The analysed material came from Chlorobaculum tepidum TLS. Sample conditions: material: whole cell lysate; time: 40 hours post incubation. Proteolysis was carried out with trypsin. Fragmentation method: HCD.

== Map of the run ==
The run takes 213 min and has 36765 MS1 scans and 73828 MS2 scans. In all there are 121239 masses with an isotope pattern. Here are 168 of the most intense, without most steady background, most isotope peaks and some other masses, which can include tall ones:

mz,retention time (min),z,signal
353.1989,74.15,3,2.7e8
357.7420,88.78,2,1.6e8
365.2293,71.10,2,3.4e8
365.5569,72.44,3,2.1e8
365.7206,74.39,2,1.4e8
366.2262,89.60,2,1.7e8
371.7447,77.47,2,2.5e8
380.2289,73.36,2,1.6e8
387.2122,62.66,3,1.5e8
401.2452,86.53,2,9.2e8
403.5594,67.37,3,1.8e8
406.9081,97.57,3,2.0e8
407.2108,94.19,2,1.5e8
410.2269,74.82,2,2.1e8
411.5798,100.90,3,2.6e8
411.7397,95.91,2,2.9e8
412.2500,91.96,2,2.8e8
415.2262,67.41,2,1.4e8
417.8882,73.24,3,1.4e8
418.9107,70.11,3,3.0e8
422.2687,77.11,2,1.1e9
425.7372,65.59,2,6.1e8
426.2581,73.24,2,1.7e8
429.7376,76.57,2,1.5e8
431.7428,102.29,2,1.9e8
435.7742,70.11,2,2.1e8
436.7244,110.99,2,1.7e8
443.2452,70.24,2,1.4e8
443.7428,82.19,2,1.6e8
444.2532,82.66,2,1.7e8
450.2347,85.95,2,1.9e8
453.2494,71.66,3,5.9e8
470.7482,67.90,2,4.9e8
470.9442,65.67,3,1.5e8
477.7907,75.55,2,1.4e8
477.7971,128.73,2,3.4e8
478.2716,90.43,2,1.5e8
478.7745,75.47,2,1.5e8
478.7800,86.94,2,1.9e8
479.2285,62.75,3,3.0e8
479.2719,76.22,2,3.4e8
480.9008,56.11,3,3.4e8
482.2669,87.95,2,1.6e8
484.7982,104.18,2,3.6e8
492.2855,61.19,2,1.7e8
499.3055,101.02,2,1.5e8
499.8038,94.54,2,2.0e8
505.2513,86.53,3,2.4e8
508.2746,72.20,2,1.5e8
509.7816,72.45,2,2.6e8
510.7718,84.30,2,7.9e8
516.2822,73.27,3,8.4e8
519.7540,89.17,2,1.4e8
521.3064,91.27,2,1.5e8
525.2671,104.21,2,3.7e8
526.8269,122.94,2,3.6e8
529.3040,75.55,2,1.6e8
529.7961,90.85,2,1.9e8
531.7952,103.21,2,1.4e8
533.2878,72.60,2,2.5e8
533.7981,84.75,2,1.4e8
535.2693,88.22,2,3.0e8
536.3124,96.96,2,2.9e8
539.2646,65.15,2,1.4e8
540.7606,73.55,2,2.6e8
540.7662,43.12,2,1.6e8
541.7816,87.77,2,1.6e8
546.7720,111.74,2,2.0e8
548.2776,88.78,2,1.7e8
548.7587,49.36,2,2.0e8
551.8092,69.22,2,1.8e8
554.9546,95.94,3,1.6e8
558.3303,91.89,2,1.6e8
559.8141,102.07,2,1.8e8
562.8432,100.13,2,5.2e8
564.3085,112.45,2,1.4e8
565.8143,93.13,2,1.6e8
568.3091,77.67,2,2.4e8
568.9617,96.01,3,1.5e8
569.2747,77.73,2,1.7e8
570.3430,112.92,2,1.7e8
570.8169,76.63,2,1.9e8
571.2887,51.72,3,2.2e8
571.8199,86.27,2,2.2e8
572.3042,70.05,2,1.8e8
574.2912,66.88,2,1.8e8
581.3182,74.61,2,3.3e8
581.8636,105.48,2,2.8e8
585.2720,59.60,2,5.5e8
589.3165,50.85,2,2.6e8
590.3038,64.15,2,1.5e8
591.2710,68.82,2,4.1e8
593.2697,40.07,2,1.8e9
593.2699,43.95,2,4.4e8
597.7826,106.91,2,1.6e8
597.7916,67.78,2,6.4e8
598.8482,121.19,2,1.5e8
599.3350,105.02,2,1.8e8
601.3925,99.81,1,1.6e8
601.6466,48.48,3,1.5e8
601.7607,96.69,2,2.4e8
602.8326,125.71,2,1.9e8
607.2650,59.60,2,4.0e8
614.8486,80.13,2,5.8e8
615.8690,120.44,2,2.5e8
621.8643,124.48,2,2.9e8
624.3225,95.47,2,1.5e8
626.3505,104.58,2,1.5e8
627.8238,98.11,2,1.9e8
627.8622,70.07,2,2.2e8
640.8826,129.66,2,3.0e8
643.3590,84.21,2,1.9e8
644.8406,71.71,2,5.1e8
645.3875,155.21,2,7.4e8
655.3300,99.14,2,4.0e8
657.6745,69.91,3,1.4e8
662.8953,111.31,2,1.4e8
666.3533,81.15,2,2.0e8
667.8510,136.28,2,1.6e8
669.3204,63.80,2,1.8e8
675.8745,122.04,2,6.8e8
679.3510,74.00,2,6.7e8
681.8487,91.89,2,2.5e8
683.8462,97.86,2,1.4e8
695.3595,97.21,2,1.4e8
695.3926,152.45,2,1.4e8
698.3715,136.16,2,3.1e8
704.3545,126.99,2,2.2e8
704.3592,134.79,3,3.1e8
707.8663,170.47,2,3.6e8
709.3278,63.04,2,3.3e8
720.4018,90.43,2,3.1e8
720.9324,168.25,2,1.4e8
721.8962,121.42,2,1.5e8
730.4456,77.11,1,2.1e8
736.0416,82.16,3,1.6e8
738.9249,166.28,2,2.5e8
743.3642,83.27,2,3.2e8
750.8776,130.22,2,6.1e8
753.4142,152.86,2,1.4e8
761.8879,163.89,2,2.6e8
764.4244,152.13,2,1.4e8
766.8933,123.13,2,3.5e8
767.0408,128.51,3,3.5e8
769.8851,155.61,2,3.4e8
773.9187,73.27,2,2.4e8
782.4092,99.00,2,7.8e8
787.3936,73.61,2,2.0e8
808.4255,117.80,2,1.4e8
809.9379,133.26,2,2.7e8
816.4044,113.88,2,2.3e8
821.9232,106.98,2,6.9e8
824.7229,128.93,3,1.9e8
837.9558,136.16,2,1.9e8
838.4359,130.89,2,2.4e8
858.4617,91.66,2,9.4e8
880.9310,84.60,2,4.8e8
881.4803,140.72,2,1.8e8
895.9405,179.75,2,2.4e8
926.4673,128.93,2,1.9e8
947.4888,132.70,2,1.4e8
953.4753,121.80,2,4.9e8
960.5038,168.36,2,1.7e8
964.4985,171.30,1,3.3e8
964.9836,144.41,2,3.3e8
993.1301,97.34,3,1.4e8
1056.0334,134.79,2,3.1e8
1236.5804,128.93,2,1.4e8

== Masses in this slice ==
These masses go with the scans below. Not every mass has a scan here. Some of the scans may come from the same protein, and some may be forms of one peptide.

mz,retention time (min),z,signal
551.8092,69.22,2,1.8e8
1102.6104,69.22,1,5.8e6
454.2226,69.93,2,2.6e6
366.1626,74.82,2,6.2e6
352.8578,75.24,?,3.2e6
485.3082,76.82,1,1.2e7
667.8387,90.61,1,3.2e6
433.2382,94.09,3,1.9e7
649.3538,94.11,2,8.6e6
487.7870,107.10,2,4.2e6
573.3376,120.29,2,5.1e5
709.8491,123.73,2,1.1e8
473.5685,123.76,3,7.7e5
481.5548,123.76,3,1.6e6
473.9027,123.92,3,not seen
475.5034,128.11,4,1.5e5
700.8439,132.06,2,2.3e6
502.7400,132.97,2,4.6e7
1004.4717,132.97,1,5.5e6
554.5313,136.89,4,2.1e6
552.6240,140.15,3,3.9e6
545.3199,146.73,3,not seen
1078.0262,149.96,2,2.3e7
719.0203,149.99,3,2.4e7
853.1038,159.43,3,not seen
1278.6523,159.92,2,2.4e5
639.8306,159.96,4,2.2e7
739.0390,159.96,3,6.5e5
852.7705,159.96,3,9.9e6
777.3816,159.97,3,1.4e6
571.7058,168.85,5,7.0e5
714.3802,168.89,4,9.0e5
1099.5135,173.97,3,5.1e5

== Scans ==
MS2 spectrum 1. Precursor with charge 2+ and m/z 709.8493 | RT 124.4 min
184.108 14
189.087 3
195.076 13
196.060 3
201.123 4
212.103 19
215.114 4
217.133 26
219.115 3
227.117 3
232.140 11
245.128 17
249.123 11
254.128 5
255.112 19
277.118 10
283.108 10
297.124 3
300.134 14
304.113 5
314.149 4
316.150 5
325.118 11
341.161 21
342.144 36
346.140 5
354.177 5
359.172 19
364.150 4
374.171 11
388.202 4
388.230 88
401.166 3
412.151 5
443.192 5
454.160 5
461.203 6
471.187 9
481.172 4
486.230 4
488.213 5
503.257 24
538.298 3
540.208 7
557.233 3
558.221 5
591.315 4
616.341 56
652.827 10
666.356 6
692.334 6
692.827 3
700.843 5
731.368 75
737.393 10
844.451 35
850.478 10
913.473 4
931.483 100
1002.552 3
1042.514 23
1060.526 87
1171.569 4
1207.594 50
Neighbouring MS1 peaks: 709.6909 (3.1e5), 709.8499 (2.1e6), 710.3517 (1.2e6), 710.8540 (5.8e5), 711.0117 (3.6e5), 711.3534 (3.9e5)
Interpreted peaks:
y2 +GR	232.140
y4 +GV	388.230
y5 +D	503.257
y6 +I	616.341
y7 +D	731.368
y8 +I	844.451
y9 +S	931.483
y10 +E	1060.526
y11 +F	1207.594
y12 2+ +P	652.827
b2 +NP	212.103
b3 +F	359.172
b4 +E	488.213
y2-NH3	215.114
y5-NH3	486.230
y9-H2O	913.473
y10-H2O	1042.514
b2-NH3	195.076
b3-H2O	341.161
b3-NH3	342.144
b4-NH3	471.187
b5-H2O	557.233
b5-NH3	558.221
a2	184.108
prec-H2O 2+	700.843
internal-SI	201.123
internal-PF-CO	217.133
internal-PF	245.128
internal-FE-CO	249.123
internal-FE	277.118
internal-SID	316.150
internal-FES-H2O	346.140
internal-FES	364.150
internal-PFE	374.171
internal-DIDG	401.166
internal-PFES	461.203
Sequences that fit:
- NPFESIDIDGVGR (99%)
Source protein: Pyruvate, phosphate dikinase (ppd, Q8KBV0)

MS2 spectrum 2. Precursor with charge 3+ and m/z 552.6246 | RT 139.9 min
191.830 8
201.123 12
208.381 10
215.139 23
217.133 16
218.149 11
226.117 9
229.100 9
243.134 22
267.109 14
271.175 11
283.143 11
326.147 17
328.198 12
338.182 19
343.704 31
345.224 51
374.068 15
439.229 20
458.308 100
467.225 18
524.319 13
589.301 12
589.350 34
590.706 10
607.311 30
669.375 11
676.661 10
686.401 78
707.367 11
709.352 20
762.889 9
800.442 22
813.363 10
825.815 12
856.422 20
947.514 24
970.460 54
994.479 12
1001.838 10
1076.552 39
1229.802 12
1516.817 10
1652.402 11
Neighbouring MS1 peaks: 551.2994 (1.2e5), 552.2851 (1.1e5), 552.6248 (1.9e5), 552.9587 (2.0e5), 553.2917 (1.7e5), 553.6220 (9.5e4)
Interpreted peaks:
y3 +GLR	345.224
y4 +L	458.308
y5 +M	589.350
y6 +P	686.401
y6 2+	343.704
y7 +N	800.442
y8 +F	947.514
y9 +E	1076.552
y10 2+ +H	607.311
y12 2+ +SL	707.367
b2 +IE	243.134
b6	709.352
b7 +F	856.422
b8 +N	970.460
y2-NH3	271.175
y3-NH3	328.198
y6-NH3	669.375
y13-H2O 2+	762.889
a2	215.139
internal-SL	201.123
internal-PM	229.100
internal-HE	267.109
internal-SLH	338.182
internal-ESLH	467.225
Sequences that fit:
- IESLHEFNPMLGLR (99%)
Source protein: Pyruvate, phosphate dikinase (ppd, Q8KBV0)

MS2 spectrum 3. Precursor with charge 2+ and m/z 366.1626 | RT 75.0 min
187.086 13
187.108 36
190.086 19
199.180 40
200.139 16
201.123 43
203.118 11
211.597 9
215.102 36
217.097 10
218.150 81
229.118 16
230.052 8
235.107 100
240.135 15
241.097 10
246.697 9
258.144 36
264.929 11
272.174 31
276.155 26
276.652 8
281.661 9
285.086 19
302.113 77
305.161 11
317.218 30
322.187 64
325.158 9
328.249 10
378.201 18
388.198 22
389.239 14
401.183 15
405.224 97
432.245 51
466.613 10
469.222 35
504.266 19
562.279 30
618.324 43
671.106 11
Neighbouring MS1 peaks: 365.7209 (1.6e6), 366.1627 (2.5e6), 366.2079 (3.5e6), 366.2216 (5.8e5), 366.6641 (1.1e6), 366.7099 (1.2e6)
Interpreted peaks: none
Sequences that fit: unknown

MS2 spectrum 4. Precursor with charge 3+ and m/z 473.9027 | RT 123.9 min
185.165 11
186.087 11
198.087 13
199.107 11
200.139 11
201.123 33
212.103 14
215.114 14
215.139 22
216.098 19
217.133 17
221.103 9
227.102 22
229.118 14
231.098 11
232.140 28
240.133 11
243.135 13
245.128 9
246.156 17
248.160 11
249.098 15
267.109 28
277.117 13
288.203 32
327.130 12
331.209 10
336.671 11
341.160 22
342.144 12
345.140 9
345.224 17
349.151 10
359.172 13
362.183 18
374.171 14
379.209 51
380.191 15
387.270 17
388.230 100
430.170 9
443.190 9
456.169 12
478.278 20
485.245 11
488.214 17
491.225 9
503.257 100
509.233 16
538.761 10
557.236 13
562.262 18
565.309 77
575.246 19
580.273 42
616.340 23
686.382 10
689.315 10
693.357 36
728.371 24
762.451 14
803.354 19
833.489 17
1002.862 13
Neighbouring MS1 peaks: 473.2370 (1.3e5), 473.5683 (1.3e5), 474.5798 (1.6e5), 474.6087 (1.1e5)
Interpreted peaks:
y2 +GR	232.140
y3 +V	331.209
y4 +G	388.230
y5 +D	503.257
y6 +I	616.340
b2 +NP	212.103
b3 +F	359.172
b4 +E	488.214
b5 +S	575.246
b7 +ID	803.354
y2-NH3	215.114
y5-H2O	485.245
b3-H2O	341.160
b3-NH3	342.144
b5-H2O	557.236
internal-PFE	374.171
internal-PFESID	689.315
Sequences that fit:
- NPFESIDIDGVGR at M+1 (99%)
Source protein: Pyruvate, phosphate dikinase (ppd, Q8KBV0)

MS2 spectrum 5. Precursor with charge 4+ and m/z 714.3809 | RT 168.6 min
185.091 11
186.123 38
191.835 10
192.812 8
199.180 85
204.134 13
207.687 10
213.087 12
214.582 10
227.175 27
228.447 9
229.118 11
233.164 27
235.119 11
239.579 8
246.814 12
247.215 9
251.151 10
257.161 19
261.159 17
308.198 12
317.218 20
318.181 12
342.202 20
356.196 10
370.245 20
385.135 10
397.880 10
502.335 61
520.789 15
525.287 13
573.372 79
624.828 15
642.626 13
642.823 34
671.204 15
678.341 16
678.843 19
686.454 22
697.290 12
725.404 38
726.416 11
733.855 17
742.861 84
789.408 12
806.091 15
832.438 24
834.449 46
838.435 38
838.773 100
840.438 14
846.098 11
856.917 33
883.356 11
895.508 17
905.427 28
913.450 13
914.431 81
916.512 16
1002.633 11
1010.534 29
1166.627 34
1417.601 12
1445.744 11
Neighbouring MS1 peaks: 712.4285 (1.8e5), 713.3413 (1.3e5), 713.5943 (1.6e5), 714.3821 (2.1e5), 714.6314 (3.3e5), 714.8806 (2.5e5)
Interpreted peaks:
y2 +GK	204.134
y3 +I	317.218
y5 +GK	502.335
y6 +A	573.372
y7 +L	686.454
y9 +DD	916.512
y14	1445.744
y16 2+ +PH	840.438
y22 3+	806.091
y23 3+ +P	838.435
b2 +LL	227.175
b3 +D	342.202
b16 2+	913.450
y2-H2O	186.123
a2	199.180
internal-AGK	257.161
internal-PPL	308.198
internal-LAGK	370.245
y23 3+ 13C	838.773
Sequences that fit:
- LLDPPLHEFLPHTDAEIDDLAGKIGK (90%)
Source protein: Pyruvate, phosphate dikinase (ppd, Q8KBV0)

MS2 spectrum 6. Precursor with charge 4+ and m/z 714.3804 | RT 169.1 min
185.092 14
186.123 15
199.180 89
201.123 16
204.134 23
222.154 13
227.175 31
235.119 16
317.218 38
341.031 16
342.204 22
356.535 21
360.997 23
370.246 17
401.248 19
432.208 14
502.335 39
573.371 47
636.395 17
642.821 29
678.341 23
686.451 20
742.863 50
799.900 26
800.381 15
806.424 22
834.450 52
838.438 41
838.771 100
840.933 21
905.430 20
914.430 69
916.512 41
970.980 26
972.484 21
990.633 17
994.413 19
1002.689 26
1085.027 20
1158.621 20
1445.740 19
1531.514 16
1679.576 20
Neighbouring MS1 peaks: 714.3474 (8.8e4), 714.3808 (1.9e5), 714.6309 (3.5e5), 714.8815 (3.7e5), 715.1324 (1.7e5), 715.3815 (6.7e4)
The same precursor as scan 5. The peaks in common include scan 5's y2, y3, y5, y6, y7, y9, y14 and y23 3+.
Interpreted peaks:
y2 +GK	204.134
y3 +I	317.218
y5 +GK	502.335
y6 +A	573.371
y7 +L	686.451
y8 2+ +D	401.248
y9 +D	916.512
y11 +EI	1158.621
y14 +TDA	1445.740
y23 3+	838.438
b2 +LL	227.175
b3 +D	342.204
b19 2+	1085.027
y2-H2O	186.123
a2	199.180
internal-LAGK	370.246
y23 3+ 13C	838.771
Sequences that fit:
- LLDPPLHEFLPHTDAEIDDLAGKIGK (90%)
Source protein: Pyruvate, phosphate dikinase (ppd, Q8KBV0)

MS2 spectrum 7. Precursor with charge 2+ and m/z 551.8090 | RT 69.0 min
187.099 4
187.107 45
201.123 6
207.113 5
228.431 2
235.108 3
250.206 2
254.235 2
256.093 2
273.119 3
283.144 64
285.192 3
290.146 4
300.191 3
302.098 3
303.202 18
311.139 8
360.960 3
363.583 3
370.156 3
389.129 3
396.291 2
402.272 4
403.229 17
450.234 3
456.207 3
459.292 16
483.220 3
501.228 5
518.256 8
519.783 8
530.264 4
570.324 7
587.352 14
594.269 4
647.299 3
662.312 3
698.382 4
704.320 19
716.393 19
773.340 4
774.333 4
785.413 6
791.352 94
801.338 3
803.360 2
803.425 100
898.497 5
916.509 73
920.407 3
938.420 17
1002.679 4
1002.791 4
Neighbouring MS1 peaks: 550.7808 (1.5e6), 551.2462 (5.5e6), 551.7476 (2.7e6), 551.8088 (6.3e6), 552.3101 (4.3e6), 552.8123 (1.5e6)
Interpreted peaks:
y3 +GVK	303.202
y4 +V	402.272
y5 +G	459.292
y6 +Q	587.352
y7 +E	716.393
y8 +S	803.425
y9 +I	916.509
b2 +SV	187.107
b3 +I	300.191
y3-H2O	285.192
y6-NH3	570.324
y7-H2O	698.382
y8-H2O	785.413
y9-H2O	898.497
internal-IS	201.123
Sequences that fit:
- SVISEQGVGVK (99%)
Source protein: Pyruvate, phosphate dikinase (ppd, Q8KBV0)
Another precursor seems to contribute: YFSGEDLDR, charge 2, m/z 551.25; its peaks: y2 290.146, b2 311.139, y3 403.229, y4 518.256, y5 647.299, y6 704.320, y7 791.352, y8 938.420

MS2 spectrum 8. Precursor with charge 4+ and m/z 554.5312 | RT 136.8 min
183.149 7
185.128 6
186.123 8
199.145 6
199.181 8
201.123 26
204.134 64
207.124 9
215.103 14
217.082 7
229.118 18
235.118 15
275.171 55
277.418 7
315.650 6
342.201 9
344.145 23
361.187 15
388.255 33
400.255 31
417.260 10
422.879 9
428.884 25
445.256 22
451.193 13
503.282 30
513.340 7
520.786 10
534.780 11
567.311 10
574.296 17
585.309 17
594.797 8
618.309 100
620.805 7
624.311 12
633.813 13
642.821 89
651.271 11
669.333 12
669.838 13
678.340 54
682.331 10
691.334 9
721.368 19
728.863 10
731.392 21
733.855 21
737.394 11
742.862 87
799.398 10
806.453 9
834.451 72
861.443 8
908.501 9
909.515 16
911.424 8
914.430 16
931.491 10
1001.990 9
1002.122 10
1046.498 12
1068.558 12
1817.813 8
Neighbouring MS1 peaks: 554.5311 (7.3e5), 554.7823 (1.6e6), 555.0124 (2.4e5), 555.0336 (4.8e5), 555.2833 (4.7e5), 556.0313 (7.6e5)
Interpreted peaks:
y2 +GK	204.134
y3 +A	275.171
y4 +L	388.255
y5 +D	503.282
y6 +D	618.309
y7 +I	731.392
y10 +DAE	1046.498
y13 2+ +PHT	691.334
b4	445.256
b5 +E	574.296
b6 +F	721.368
b6 2+	361.187
b7 +L	834.451
b9 +PH	1068.558
b9 2+	534.780
b10 2+ +T	585.309
b11 2+ +D	642.821
b11 3+	428.884
b12 2+ +A	678.340
b13 2+ +E	742.862
b14 2+ +I	799.398
b16 2+ +DD	914.430
y2-H2O	186.123
y13-H2O 2+	682.331
y18-H2O 2+	1001.990
b11-H2O 2+	633.813
b12-H2O 2+	669.333
b13-H2O 2+	733.855
a4	417.260
a7	806.453
internal-LA	185.128
internal-ID-CO	201.123
internal-PH-CO	207.124
internal-TD	217.082
internal-ID	229.118
internal-PH	235.118
internal-IDD	344.145
internal-PHTD	451.193
internal-PLHEF	624.311
internal-PHTDAE	651.271
internal-PLHEFL	737.394
b12-H2O 2+ 13C	669.838
Sequences that fit:
- PPLHEFLPHTDAEIDDLAGK (99%)
Source protein: Pyruvate, phosphate dikinase (ppd, Q8KBV0)

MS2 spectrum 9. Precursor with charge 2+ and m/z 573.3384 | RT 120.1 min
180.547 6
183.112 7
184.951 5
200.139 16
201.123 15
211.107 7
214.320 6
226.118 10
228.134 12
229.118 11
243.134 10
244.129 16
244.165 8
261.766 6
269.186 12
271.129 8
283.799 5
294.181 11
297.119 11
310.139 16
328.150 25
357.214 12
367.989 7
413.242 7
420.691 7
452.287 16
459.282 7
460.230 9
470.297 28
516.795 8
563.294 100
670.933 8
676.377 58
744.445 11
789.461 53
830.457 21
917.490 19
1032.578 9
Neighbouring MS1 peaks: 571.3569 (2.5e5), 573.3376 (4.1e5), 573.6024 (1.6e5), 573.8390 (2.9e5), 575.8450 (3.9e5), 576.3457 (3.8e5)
Interpreted peaks:
y4	563.294
y5 +L	676.377
y6 +L	789.461
y7 2+ +K	459.282
y8 +D	1032.578
y8 2+	516.795
b2 +LD	229.118
b3 +K	357.214
b4 +L	470.297
b2-H2O	211.107
b4-H2O	452.287
a2	201.123
internal-DK	244.129
Sequences that fit:
- LDKLLPYQR (99%)
Source protein: Pyruvate, phosphate dikinase (ppd, Q8KBV0)

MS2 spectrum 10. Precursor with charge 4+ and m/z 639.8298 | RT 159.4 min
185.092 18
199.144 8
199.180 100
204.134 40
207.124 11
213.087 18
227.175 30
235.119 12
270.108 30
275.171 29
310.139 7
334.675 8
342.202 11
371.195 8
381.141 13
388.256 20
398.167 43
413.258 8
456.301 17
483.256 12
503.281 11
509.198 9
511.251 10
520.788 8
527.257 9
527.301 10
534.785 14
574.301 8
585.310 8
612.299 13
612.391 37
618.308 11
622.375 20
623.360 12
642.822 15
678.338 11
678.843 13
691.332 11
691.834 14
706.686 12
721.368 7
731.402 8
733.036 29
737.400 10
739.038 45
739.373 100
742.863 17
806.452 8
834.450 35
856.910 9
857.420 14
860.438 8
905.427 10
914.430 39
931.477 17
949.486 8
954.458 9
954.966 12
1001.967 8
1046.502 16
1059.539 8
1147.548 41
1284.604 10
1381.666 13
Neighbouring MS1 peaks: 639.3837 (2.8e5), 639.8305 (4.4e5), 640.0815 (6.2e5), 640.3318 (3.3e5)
Compared with scan 6, the neutral mass is about 298.20 Da lighter. Shared peaks include scan 6's b2, b3 and y2. Shifted by that mass: scan 6's y6 to 275.171 (y3 here), y7 to 388.256 (y4 here), y9 to 618.308 (y6 here), y11 to 860.438 (y8 here), y14 to 1147.548 (y11 here).
Interpreted peaks:
y2 +GK	204.134
y3 +A	275.171
y4 +L	388.256
y5 +D	503.281
y6 +D	618.308
y8 +EI	860.438
y9 +A	931.477
y10 +D	1046.502
y11 +T	1147.548
y12 +H	1284.604
y13 +P	1381.666
y13 2+	691.332
y17 2+	954.458
y19 2+ +PL	1059.539
y19 3+	706.686
y20 3+ +P	739.038
b2 +LL	227.175
b3 +D	342.202
a2	199.180
internal-DP-CO	185.092
internal-PH-CO	207.124
internal-DP	213.087
internal-PH	235.119
internal-DPP	310.139
internal-LHEF	527.257
internal-PPLHE	574.301
internal-PPLHEF	721.368
internal-PLHEFL	737.400
y13 2+ 13C	691.834
y20 3+ 13C	739.373
y17 2+ 13C	954.966
Sequences that fit:
- LLDPPLHEFLPHTDAEIDDLAGK (99%)
Source protein: Pyruvate, phosphate dikinase (ppd, Q8KBV0)

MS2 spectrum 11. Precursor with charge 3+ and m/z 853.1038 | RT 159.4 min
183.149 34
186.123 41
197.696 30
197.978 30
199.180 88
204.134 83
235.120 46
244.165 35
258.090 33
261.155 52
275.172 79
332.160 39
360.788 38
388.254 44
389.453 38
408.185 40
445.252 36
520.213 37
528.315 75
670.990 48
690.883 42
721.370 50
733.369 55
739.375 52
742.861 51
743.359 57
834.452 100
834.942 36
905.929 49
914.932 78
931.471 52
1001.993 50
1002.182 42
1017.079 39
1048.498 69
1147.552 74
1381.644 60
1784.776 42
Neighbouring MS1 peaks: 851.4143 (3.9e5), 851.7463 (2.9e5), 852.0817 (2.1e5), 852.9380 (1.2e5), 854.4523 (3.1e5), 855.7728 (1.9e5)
Interpreted peaks:
y2 +GK	204.134
y3 +A	275.172
y4 +L	388.254
y9	931.471
y11 +TD	1147.552
y13 +PH	1381.644
y2-H2O	186.123
y18-H2O 2+	1001.993
a2	199.180
internal-PPLH	445.252
internal-PPLHEF	721.370
Sequences that fit:
- LLDPPLHEFLPHTDAEIDDLAGK at M+1 (90%)
Source protein: Pyruvate, phosphate dikinase (ppd, Q8KBV0)

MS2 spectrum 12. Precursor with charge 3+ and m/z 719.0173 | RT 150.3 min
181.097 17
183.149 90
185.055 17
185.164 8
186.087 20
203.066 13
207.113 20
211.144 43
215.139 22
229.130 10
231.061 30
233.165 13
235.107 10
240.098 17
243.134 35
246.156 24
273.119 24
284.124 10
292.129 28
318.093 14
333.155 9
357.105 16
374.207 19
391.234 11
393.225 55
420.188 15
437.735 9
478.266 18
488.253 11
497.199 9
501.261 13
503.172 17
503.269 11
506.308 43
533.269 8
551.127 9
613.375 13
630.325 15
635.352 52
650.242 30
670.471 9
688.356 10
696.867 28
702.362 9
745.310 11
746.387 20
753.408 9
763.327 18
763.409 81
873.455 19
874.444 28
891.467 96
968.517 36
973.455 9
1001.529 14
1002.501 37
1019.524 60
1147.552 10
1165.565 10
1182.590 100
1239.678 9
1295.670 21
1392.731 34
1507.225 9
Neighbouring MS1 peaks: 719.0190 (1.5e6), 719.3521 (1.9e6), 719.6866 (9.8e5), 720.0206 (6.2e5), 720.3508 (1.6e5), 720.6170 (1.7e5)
Interpreted peaks:
y2 +AR	246.156
y3 +F	393.225
y4 +I	506.308
y5 +E	635.352
y6 +Q	763.409
y7 +Q	891.467
y8 +Q	1019.524
y9 +Y	1182.590
y10 +I	1295.670
y11 +P	1392.731
y11 2+	696.867
y12 2+ +L	753.408
b2 +DD	231.061
b3 +S	318.093
b5 +GQ	503.172
b6 +F	650.242
b7 +L	763.327
b9 +PI	973.455
y2-NH3	229.130
y6-NH3	746.387
y7-H2O	873.455
y7-NH3	874.444
y8-NH3	1002.501
y8-H2O 2+	501.261
y9-NH3	1165.565
y11-NH3 2+	688.356
b4-H2O	357.105
b7-H2O	745.310
a2	203.066
internal-LP-CO	183.149
internal-GQ	186.087
internal-LP	211.144
internal-EI-CO	215.139
internal-EI	243.134
internal-SGQ	273.119
internal-YQ	292.129
internal-GQF	333.155
internal-PIY	374.207
internal-YQQ	420.188
internal-IYQQ	533.269
internal-PIYQQ	630.325
Sequences that fit:
- DDSGQFLPIYQQQEIFAR (99%)
Source protein: Pyruvate, phosphate dikinase (ppd, Q8KBV0)

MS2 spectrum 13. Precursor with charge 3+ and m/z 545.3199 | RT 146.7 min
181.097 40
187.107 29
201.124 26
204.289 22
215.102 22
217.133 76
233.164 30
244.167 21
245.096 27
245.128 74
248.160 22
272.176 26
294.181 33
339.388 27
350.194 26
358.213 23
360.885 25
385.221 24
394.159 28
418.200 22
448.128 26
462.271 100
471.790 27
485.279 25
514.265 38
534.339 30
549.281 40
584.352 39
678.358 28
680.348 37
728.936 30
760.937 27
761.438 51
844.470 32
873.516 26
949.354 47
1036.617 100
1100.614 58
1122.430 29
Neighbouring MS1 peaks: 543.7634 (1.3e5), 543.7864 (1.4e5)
Interpreted peaks:
y4	549.281
y6 +IV	761.438
y9 +PEI	1100.614
y13 2+	760.937
b5	534.339
b8 +PEI	873.516
y3-NH3	385.221
y5-CH4SO	584.352
y9-CH4SO	1036.617
y13-CH4SO 2+	728.936
Sequences that fit:
- LGILHPEIIVM[Oxidation]QVR (90%)
Source protein: Pyruvate, phosphate dikinase (ppd, Q8KBV0)

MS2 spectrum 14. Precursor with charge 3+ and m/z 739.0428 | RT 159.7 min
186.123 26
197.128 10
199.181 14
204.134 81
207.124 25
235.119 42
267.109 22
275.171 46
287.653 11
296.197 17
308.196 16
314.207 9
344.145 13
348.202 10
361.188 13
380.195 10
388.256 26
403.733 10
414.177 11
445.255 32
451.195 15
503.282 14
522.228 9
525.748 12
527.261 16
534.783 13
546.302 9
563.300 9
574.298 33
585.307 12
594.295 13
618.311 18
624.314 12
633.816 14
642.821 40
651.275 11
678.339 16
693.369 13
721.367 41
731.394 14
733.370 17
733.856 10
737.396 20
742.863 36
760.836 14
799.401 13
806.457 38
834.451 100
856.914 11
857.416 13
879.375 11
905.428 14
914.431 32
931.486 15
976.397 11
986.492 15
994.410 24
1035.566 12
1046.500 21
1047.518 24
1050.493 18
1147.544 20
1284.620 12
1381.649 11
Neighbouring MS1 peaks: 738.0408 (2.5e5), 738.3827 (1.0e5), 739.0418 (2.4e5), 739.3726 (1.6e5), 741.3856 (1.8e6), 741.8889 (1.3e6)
Same neutral mass as scan 8, in a different charge state, but 23 min later. Recurring here: scan 8's b16 2+, y2, y3, y4, y5, y6, y7 and y10.
Interpreted peaks:
y2 +GK	204.134
y3 +A	275.171
y4 +L	388.256
y5 +D	503.282
y6 +D	618.311
y7 +I	731.394
y10 +DAE	1046.500
y11 +T	1147.544
y13 +PH	1381.649
b3 +PPL	308.196
b4 +H	445.255
b5 +E	574.298
b5 2+	287.653
b6 +F	721.367
b6 2+	361.188
b7 +L	834.451
b9 2+ +PH	534.783
b10 2+ +T	585.307
b11 2+ +D	642.821
b12 2+ +A	678.339
b13 2+ +E	742.863
b14 2+ +I	799.401
b15 2+ +D	856.914
b16 2+ +D	914.431
y2-H2O	186.123
b11-H2O 2+	633.816
b13-H2O 2+	733.856
b16-H2O 2+	905.428
a5	546.302
a6	693.369
a7	806.457
prec-NH3 3+	733.370
internal-PH-CO	207.124
internal-PH	235.119
internal-HE	267.109
internal-IDD	344.145
internal-PLH	348.202
internal-LHE	380.195
internal-HEF	414.177
internal-PHTD	451.195
internal-PHTDA	522.228
internal-LHEF	527.261
internal-PLHEF	624.314
internal-PHTDAE	651.275
internal-PLHEFL	737.396
b15 2+ 13C	857.416
Sequences that fit:
- PPLHEFLPHTDAEIDDLAGK (90%)
Source protein: Pyruvate, phosphate dikinase (ppd, Q8KBV0)

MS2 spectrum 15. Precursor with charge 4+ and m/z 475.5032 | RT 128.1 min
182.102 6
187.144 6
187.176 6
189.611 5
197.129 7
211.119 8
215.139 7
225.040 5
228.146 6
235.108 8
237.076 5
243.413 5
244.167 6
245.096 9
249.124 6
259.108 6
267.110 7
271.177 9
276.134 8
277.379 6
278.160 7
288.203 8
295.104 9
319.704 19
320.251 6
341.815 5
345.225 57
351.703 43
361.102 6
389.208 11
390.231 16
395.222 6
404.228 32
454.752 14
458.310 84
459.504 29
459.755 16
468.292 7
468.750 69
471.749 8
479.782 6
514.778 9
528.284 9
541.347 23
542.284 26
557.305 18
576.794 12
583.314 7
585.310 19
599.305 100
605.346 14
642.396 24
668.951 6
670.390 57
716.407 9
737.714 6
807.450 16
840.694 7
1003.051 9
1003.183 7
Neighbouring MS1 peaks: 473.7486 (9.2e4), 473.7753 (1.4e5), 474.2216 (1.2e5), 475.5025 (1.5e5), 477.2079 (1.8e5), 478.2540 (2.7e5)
Interpreted peaks:
y2 +LR	288.203
y3 +G	345.225
y4 +L	458.310
y5 +M[Oxidation]	605.346
y6 2+ +P	351.703
b2 +AR	228.146
b5 +IES	557.305
b6 +L	670.390
b7 +H	807.450
b7 2+	404.228
b8 2+ +E	468.750
b9 2+ +F	542.284
b10 2+ +N	599.305
y2-NH3	271.177
y5-CH4SO	541.347
y6-CH4SO 2+	319.704
b2-NH3	211.119
b7-H2O 2+	395.222
a6	642.396
prec-CH4SO 4+	459.504
internal-PM[Oxidation]	245.096
internal-HE	267.110
internal-PM[Oxidation]LGL	528.284
prec-CH4SO 4+ 13C	459.755
Sequences that fit:
- ARIESLHEFNPM[Oxidation]LGLR (99%)
Source protein: Pyruvate, phosphate dikinase (ppd, Q8KBV0)

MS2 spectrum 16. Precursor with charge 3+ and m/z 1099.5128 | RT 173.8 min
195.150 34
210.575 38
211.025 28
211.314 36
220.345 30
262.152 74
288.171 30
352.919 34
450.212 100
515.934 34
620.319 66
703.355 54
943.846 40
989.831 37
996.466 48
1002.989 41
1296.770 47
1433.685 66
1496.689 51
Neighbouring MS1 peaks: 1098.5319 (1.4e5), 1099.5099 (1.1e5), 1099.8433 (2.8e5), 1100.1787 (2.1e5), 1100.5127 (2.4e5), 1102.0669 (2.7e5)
Interpreted peaks:
y2 +SR	262.152
y4 +GM	450.212
y6 +GL	620.319
y9 +TQM[Oxidation]	996.466
y14	1496.689
y7-CH4SO	703.355
Sequences that fit:
- AAITSDQIAQAADFFSYGTNDLTQM[Oxidation]GLGMSR (60%)
Source protein: Pyruvate, phosphate dikinase (ppd, Q8KBV0), if the peptide is right

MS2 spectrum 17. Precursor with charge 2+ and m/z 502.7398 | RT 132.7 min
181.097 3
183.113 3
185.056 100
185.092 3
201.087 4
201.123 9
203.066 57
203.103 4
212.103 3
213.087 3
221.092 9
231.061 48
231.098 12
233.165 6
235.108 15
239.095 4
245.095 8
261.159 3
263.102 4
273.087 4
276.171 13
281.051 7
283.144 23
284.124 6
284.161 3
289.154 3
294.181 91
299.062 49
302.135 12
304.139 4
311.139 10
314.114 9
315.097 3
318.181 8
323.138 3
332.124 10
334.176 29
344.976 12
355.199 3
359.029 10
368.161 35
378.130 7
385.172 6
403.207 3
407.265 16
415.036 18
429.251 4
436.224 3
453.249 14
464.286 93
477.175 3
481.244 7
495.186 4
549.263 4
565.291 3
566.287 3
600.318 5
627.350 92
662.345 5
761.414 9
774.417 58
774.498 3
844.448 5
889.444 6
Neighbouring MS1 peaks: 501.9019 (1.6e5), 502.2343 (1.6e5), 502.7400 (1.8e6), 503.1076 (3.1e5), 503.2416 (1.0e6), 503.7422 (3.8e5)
Interpreted peaks:
y2 +FK	294.181
y3 +L	407.265
y4 +G	464.286
y5 +Y	627.350
y6 +F	774.417
y7 +D	889.444
b2 +DD	231.061
b3 +F	378.130
y2-H2O	276.171
y7-H2O 2+	436.224
a2	203.066
internal-YG	221.092
internal-LF-CO	233.165
internal-DF-CO	235.108
internal-LF	261.159
internal-DF	263.102
internal-FY-CO	283.144
internal-FY	311.139
internal-GLF	318.181
internal-YGL	334.176
internal-FYG	368.161
internal-FYGL	481.244
Sequences that fit:
- DDFYGLFK (99%)
Source protein: Pyruvate, phosphate dikinase (ppd, Q8KBV0)

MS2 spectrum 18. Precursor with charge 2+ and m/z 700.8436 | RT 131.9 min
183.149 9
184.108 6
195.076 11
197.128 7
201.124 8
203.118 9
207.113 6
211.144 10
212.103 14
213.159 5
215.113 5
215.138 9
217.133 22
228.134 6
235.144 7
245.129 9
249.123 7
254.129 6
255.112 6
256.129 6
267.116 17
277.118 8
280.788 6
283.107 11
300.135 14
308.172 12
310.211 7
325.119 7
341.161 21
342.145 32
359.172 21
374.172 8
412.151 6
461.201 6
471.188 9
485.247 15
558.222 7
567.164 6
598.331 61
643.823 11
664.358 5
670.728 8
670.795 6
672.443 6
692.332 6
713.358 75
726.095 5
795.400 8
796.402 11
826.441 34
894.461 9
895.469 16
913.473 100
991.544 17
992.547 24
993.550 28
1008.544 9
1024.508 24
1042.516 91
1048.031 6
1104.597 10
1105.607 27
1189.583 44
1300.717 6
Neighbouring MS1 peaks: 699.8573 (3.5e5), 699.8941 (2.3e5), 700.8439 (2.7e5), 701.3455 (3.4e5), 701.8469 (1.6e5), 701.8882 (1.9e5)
Relative to scan 1, this peptide measures about 18.01 Da lighter. The peaks in common include scan 1's b2 and b3. Shifted by that mass: that scan's y5 to 485.247, y6 to 598.331, y7 to 713.358, y8 to 826.441, y9 to 913.473.
Interpreted peaks:
y5	485.247
y6 +I	598.331
y7 +D	713.358
y8 +I	826.441
y9 +S	913.473
y10 +E	1042.516
y11 +F	1189.583
y12 2+ +P	643.823
b2 +NP	212.103
b3 +F	359.172
y2-NH3	215.113
y9-H2O	895.469
y10-H2O	1024.508
b2-NH3	195.076
b3-H2O	341.161
b3-NH3	342.145
b4-NH3	471.188
b5-NH3	558.222
a2	184.108
prec-NH3 2+	692.332
internal-SI	201.124
internal-PF-CO	217.133
internal-PF	245.129
internal-FE-CO	249.123
internal-FE	277.118
internal-PFE	374.172
internal-PFES	461.201
Sequences that fit:
- NPFESIDID[Dehydrated]GVGR (85%)
Source protein: Pyruvate, phosphate dikinase (ppd, Q8KBV0)

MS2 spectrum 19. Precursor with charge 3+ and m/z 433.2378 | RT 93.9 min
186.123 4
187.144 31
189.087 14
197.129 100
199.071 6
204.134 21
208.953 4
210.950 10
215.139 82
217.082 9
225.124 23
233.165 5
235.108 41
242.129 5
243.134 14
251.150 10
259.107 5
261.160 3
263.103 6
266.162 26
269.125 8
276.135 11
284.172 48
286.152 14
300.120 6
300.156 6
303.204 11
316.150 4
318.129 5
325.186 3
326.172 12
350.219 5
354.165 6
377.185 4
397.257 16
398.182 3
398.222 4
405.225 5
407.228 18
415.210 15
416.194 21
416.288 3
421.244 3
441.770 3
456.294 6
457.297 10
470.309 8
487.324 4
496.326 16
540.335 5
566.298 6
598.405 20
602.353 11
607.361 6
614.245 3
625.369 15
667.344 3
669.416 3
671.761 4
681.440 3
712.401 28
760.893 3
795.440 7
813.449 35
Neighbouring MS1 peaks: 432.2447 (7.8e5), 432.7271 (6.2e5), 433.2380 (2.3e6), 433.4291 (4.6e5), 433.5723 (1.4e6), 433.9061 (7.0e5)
Interpreted peaks:
y2 +HK	284.172
y3 +I	397.257
y4 +V	496.326
y5 +E	625.369
y6 +S	712.401
y7 +T	813.449
y7 2+	407.228
b2 +EL	243.134
y2-H2O	266.162
y5-H2O	607.361
y7-H2O	795.440
y7-H2O 2+	398.222
b2-H2O	225.124
b3-H2O	354.165
a2	215.139
internal-TSE-H2O	300.120
internal-SEV	316.150
internal-TSE	318.129
internal-VIH	350.219
Sequences that fit:
- ELEITSEVIHK (99%)
Source protein: Pyruvate, phosphate dikinase (ppd, Q8KBV0)
Another precursor seems to contribute: DFDALVGK, charge 2, m/z 432.73; its peaks: y2 204.134, b2 263.103, y3 303.204, y4 416.288, y5 487.324, y6 602.353

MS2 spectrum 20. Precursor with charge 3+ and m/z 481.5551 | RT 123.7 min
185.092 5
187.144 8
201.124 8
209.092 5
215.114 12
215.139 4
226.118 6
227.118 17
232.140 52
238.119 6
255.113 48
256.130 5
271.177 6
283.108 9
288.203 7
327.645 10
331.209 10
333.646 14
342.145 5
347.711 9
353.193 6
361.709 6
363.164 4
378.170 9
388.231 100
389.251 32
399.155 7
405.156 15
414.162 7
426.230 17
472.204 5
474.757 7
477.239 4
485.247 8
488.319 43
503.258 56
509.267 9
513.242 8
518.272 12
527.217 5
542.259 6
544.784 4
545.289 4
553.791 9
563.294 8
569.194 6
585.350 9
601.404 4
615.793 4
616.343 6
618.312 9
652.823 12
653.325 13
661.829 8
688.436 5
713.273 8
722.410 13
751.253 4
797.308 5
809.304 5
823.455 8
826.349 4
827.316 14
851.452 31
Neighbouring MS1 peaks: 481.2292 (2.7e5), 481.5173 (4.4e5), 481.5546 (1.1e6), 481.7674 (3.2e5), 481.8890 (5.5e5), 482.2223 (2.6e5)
Interpreted peaks:
y2 +GR	232.140
y3 +V	331.209
y4 +G	388.231
y5 +D	503.258
y6 +I	616.343
b7	827.316
y2-NH3	215.114
y5-H2O	485.247
b3-NH3	342.145
b7-H2O	809.304
internal-PFE[Cation:Al]SID	713.273
Sequences that fit:
- NPFESIDIDGVGR, carrying an aluminium ion in place of three protons (+23.958 Da) at an undetermined site (40%)
Source protein: Pyruvate, phosphate dikinase (ppd, Q8KBV0), if the peptide is right

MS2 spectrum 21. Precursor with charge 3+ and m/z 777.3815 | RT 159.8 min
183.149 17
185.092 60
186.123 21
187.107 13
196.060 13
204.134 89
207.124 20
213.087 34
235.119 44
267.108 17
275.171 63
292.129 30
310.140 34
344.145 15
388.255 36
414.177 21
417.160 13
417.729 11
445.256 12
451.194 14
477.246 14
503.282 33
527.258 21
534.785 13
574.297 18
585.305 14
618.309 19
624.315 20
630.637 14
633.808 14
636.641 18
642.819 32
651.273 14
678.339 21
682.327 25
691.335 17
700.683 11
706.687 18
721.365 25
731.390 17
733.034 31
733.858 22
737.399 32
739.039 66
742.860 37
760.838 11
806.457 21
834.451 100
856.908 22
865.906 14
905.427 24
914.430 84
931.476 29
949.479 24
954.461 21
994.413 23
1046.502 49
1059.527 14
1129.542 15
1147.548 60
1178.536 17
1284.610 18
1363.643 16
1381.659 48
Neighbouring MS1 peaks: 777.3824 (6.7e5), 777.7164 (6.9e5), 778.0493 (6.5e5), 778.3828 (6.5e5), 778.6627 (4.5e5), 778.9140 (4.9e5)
Against scan 14, the neutral mass is about 115.02 Da heavier. The two peak together, so the shorter may have broken off the longer in the ion source. Shared peaks include scan 14's y3, y4, y5, y6, y7, y10, y11 and y13. Shifted by that mass, divided by the ion's charge: that scan's b7 to 949.479 (b8 here), b10 2+ to 642.819 (b11 2+ here), b15 2+ to 914.430 (b16 2+ here).
Interpreted peaks:
y2 +GK	204.134
y3 +A	275.171
y4 +L	388.255
y5 +D	503.282
y6 +D	618.309
y7 +I	731.390
y9 +AE	931.476
y10 +D	1046.502
y11 +T	1147.548
y12 +H	1284.610
y13 +P	1381.659
y13 2+	691.335
y17 2+	954.461
y19 2+ +PL	1059.527
y19 3+	706.687
y20 3+ +P	739.039
b2 +DP	213.087
b3 +P	310.140
b8	949.479
b11 2+ +PHT	642.819
b16 2+	914.430
y2-H2O	186.123
y2-NH3	187.107
y11-H2O	1129.542
y13-H2O	1363.643
y13-H2O 2+	682.327
b3-H2O	292.129
b16-H2O 2+	905.427
a2	185.092
internal-PH-CO	207.124
internal-PH	235.119
internal-HE	267.108
internal-IDD	344.145
internal-HEF	414.177
internal-TDAE	417.160
internal-PPLH	445.256
internal-PHTD	451.194
internal-PLHE	477.246
internal-LHEF	527.258
internal-PPLHE	574.297
internal-PLHEF	624.315
internal-PHTDAE	651.273
internal-PPLHEF	721.365
internal-PLHEFL	737.399
Sequences that fit:
- DPPLHEFLPHTDAEIDDLAGK (99%)
Source protein: Pyruvate, phosphate dikinase (ppd, Q8KBV0)

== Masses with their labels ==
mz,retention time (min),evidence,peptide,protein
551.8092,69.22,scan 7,SVISEQGVGVK,ppd
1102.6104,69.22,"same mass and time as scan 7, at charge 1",SVISEQGVGVK,ppd
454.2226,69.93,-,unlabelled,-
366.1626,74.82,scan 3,unlabelled,-
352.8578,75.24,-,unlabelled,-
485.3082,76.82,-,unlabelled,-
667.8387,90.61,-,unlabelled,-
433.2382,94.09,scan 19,ELEITSEVIHK,ppd
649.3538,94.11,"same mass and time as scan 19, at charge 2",ELEITSEVIHK,ppd
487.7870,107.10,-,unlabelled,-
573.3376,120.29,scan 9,LDKLLPYQR,ppd
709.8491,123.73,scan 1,NPFESIDIDGVGR,ppd
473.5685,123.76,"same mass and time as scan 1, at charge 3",NPFESIDIDGVGR,ppd
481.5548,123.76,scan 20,"NPFESIDIDGVGR, carrying an aluminium ion in place of three protons (+23.958 Da) at an undetermined site (only a guess)","ppd, if the peptide is right"
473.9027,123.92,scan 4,NPFESIDIDGVGR at M+1,ppd
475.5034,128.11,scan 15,ARIESLHEFNPM[Oxidation]LGLR,ppd
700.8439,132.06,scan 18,NPFESIDID[Dehydrated]GVGR,ppd
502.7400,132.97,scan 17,DDFYGLFK,ppd
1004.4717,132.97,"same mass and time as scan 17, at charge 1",DDFYGLFK,ppd
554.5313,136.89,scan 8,PPLHEFLPHTDAEIDDLAGK,ppd
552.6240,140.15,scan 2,IESLHEFNPMLGLR,ppd
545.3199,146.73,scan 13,LGILHPEIIVM[Oxidation]QVR,ppd
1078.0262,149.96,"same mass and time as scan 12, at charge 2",DDSGQFLPIYQQQEIFAR,ppd
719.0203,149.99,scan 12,DDSGQFLPIYQQQEIFAR,ppd
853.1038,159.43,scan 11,LLDPPLHEFLPHTDAEIDDLAGK at M+1,ppd
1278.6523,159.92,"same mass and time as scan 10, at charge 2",LLDPPLHEFLPHTDAEIDDLAGK,ppd
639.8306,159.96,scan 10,LLDPPLHEFLPHTDAEIDDLAGK,ppd
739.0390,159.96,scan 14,PPLHEFLPHTDAEIDDLAGK,ppd
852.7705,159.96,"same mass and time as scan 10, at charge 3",LLDPPLHEFLPHTDAEIDDLAGK,ppd
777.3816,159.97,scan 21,DPPLHEFLPHTDAEIDDLAGK,ppd
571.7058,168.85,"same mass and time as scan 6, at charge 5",LLDPPLHEFLPHTDAEIDDLAGKIGK,ppd
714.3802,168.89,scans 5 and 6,LLDPPLHEFLPHTDAEIDDLAGKIGK,ppd
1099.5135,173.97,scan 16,AAITSDQIAQAADFFSYGTNDLTQM[Oxidation]GLGMSR (uncertain),"ppd, if the peptide is right"

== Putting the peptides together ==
- Scans 1, 2, 4, 5, 6, 7, 8, 9, 10, 11, 12, 13, 14, 15, 17, 18, 19 and 21: 13 peptides of Pyruvate, phosphate dikinase (ppd, Q8KBV0). These scans cover residues 635-651, 662-687, 694-709, 713-726, 756-766, 770-780 and 823-853 of its 915 residues. Scans 16 and 20 may belong here too.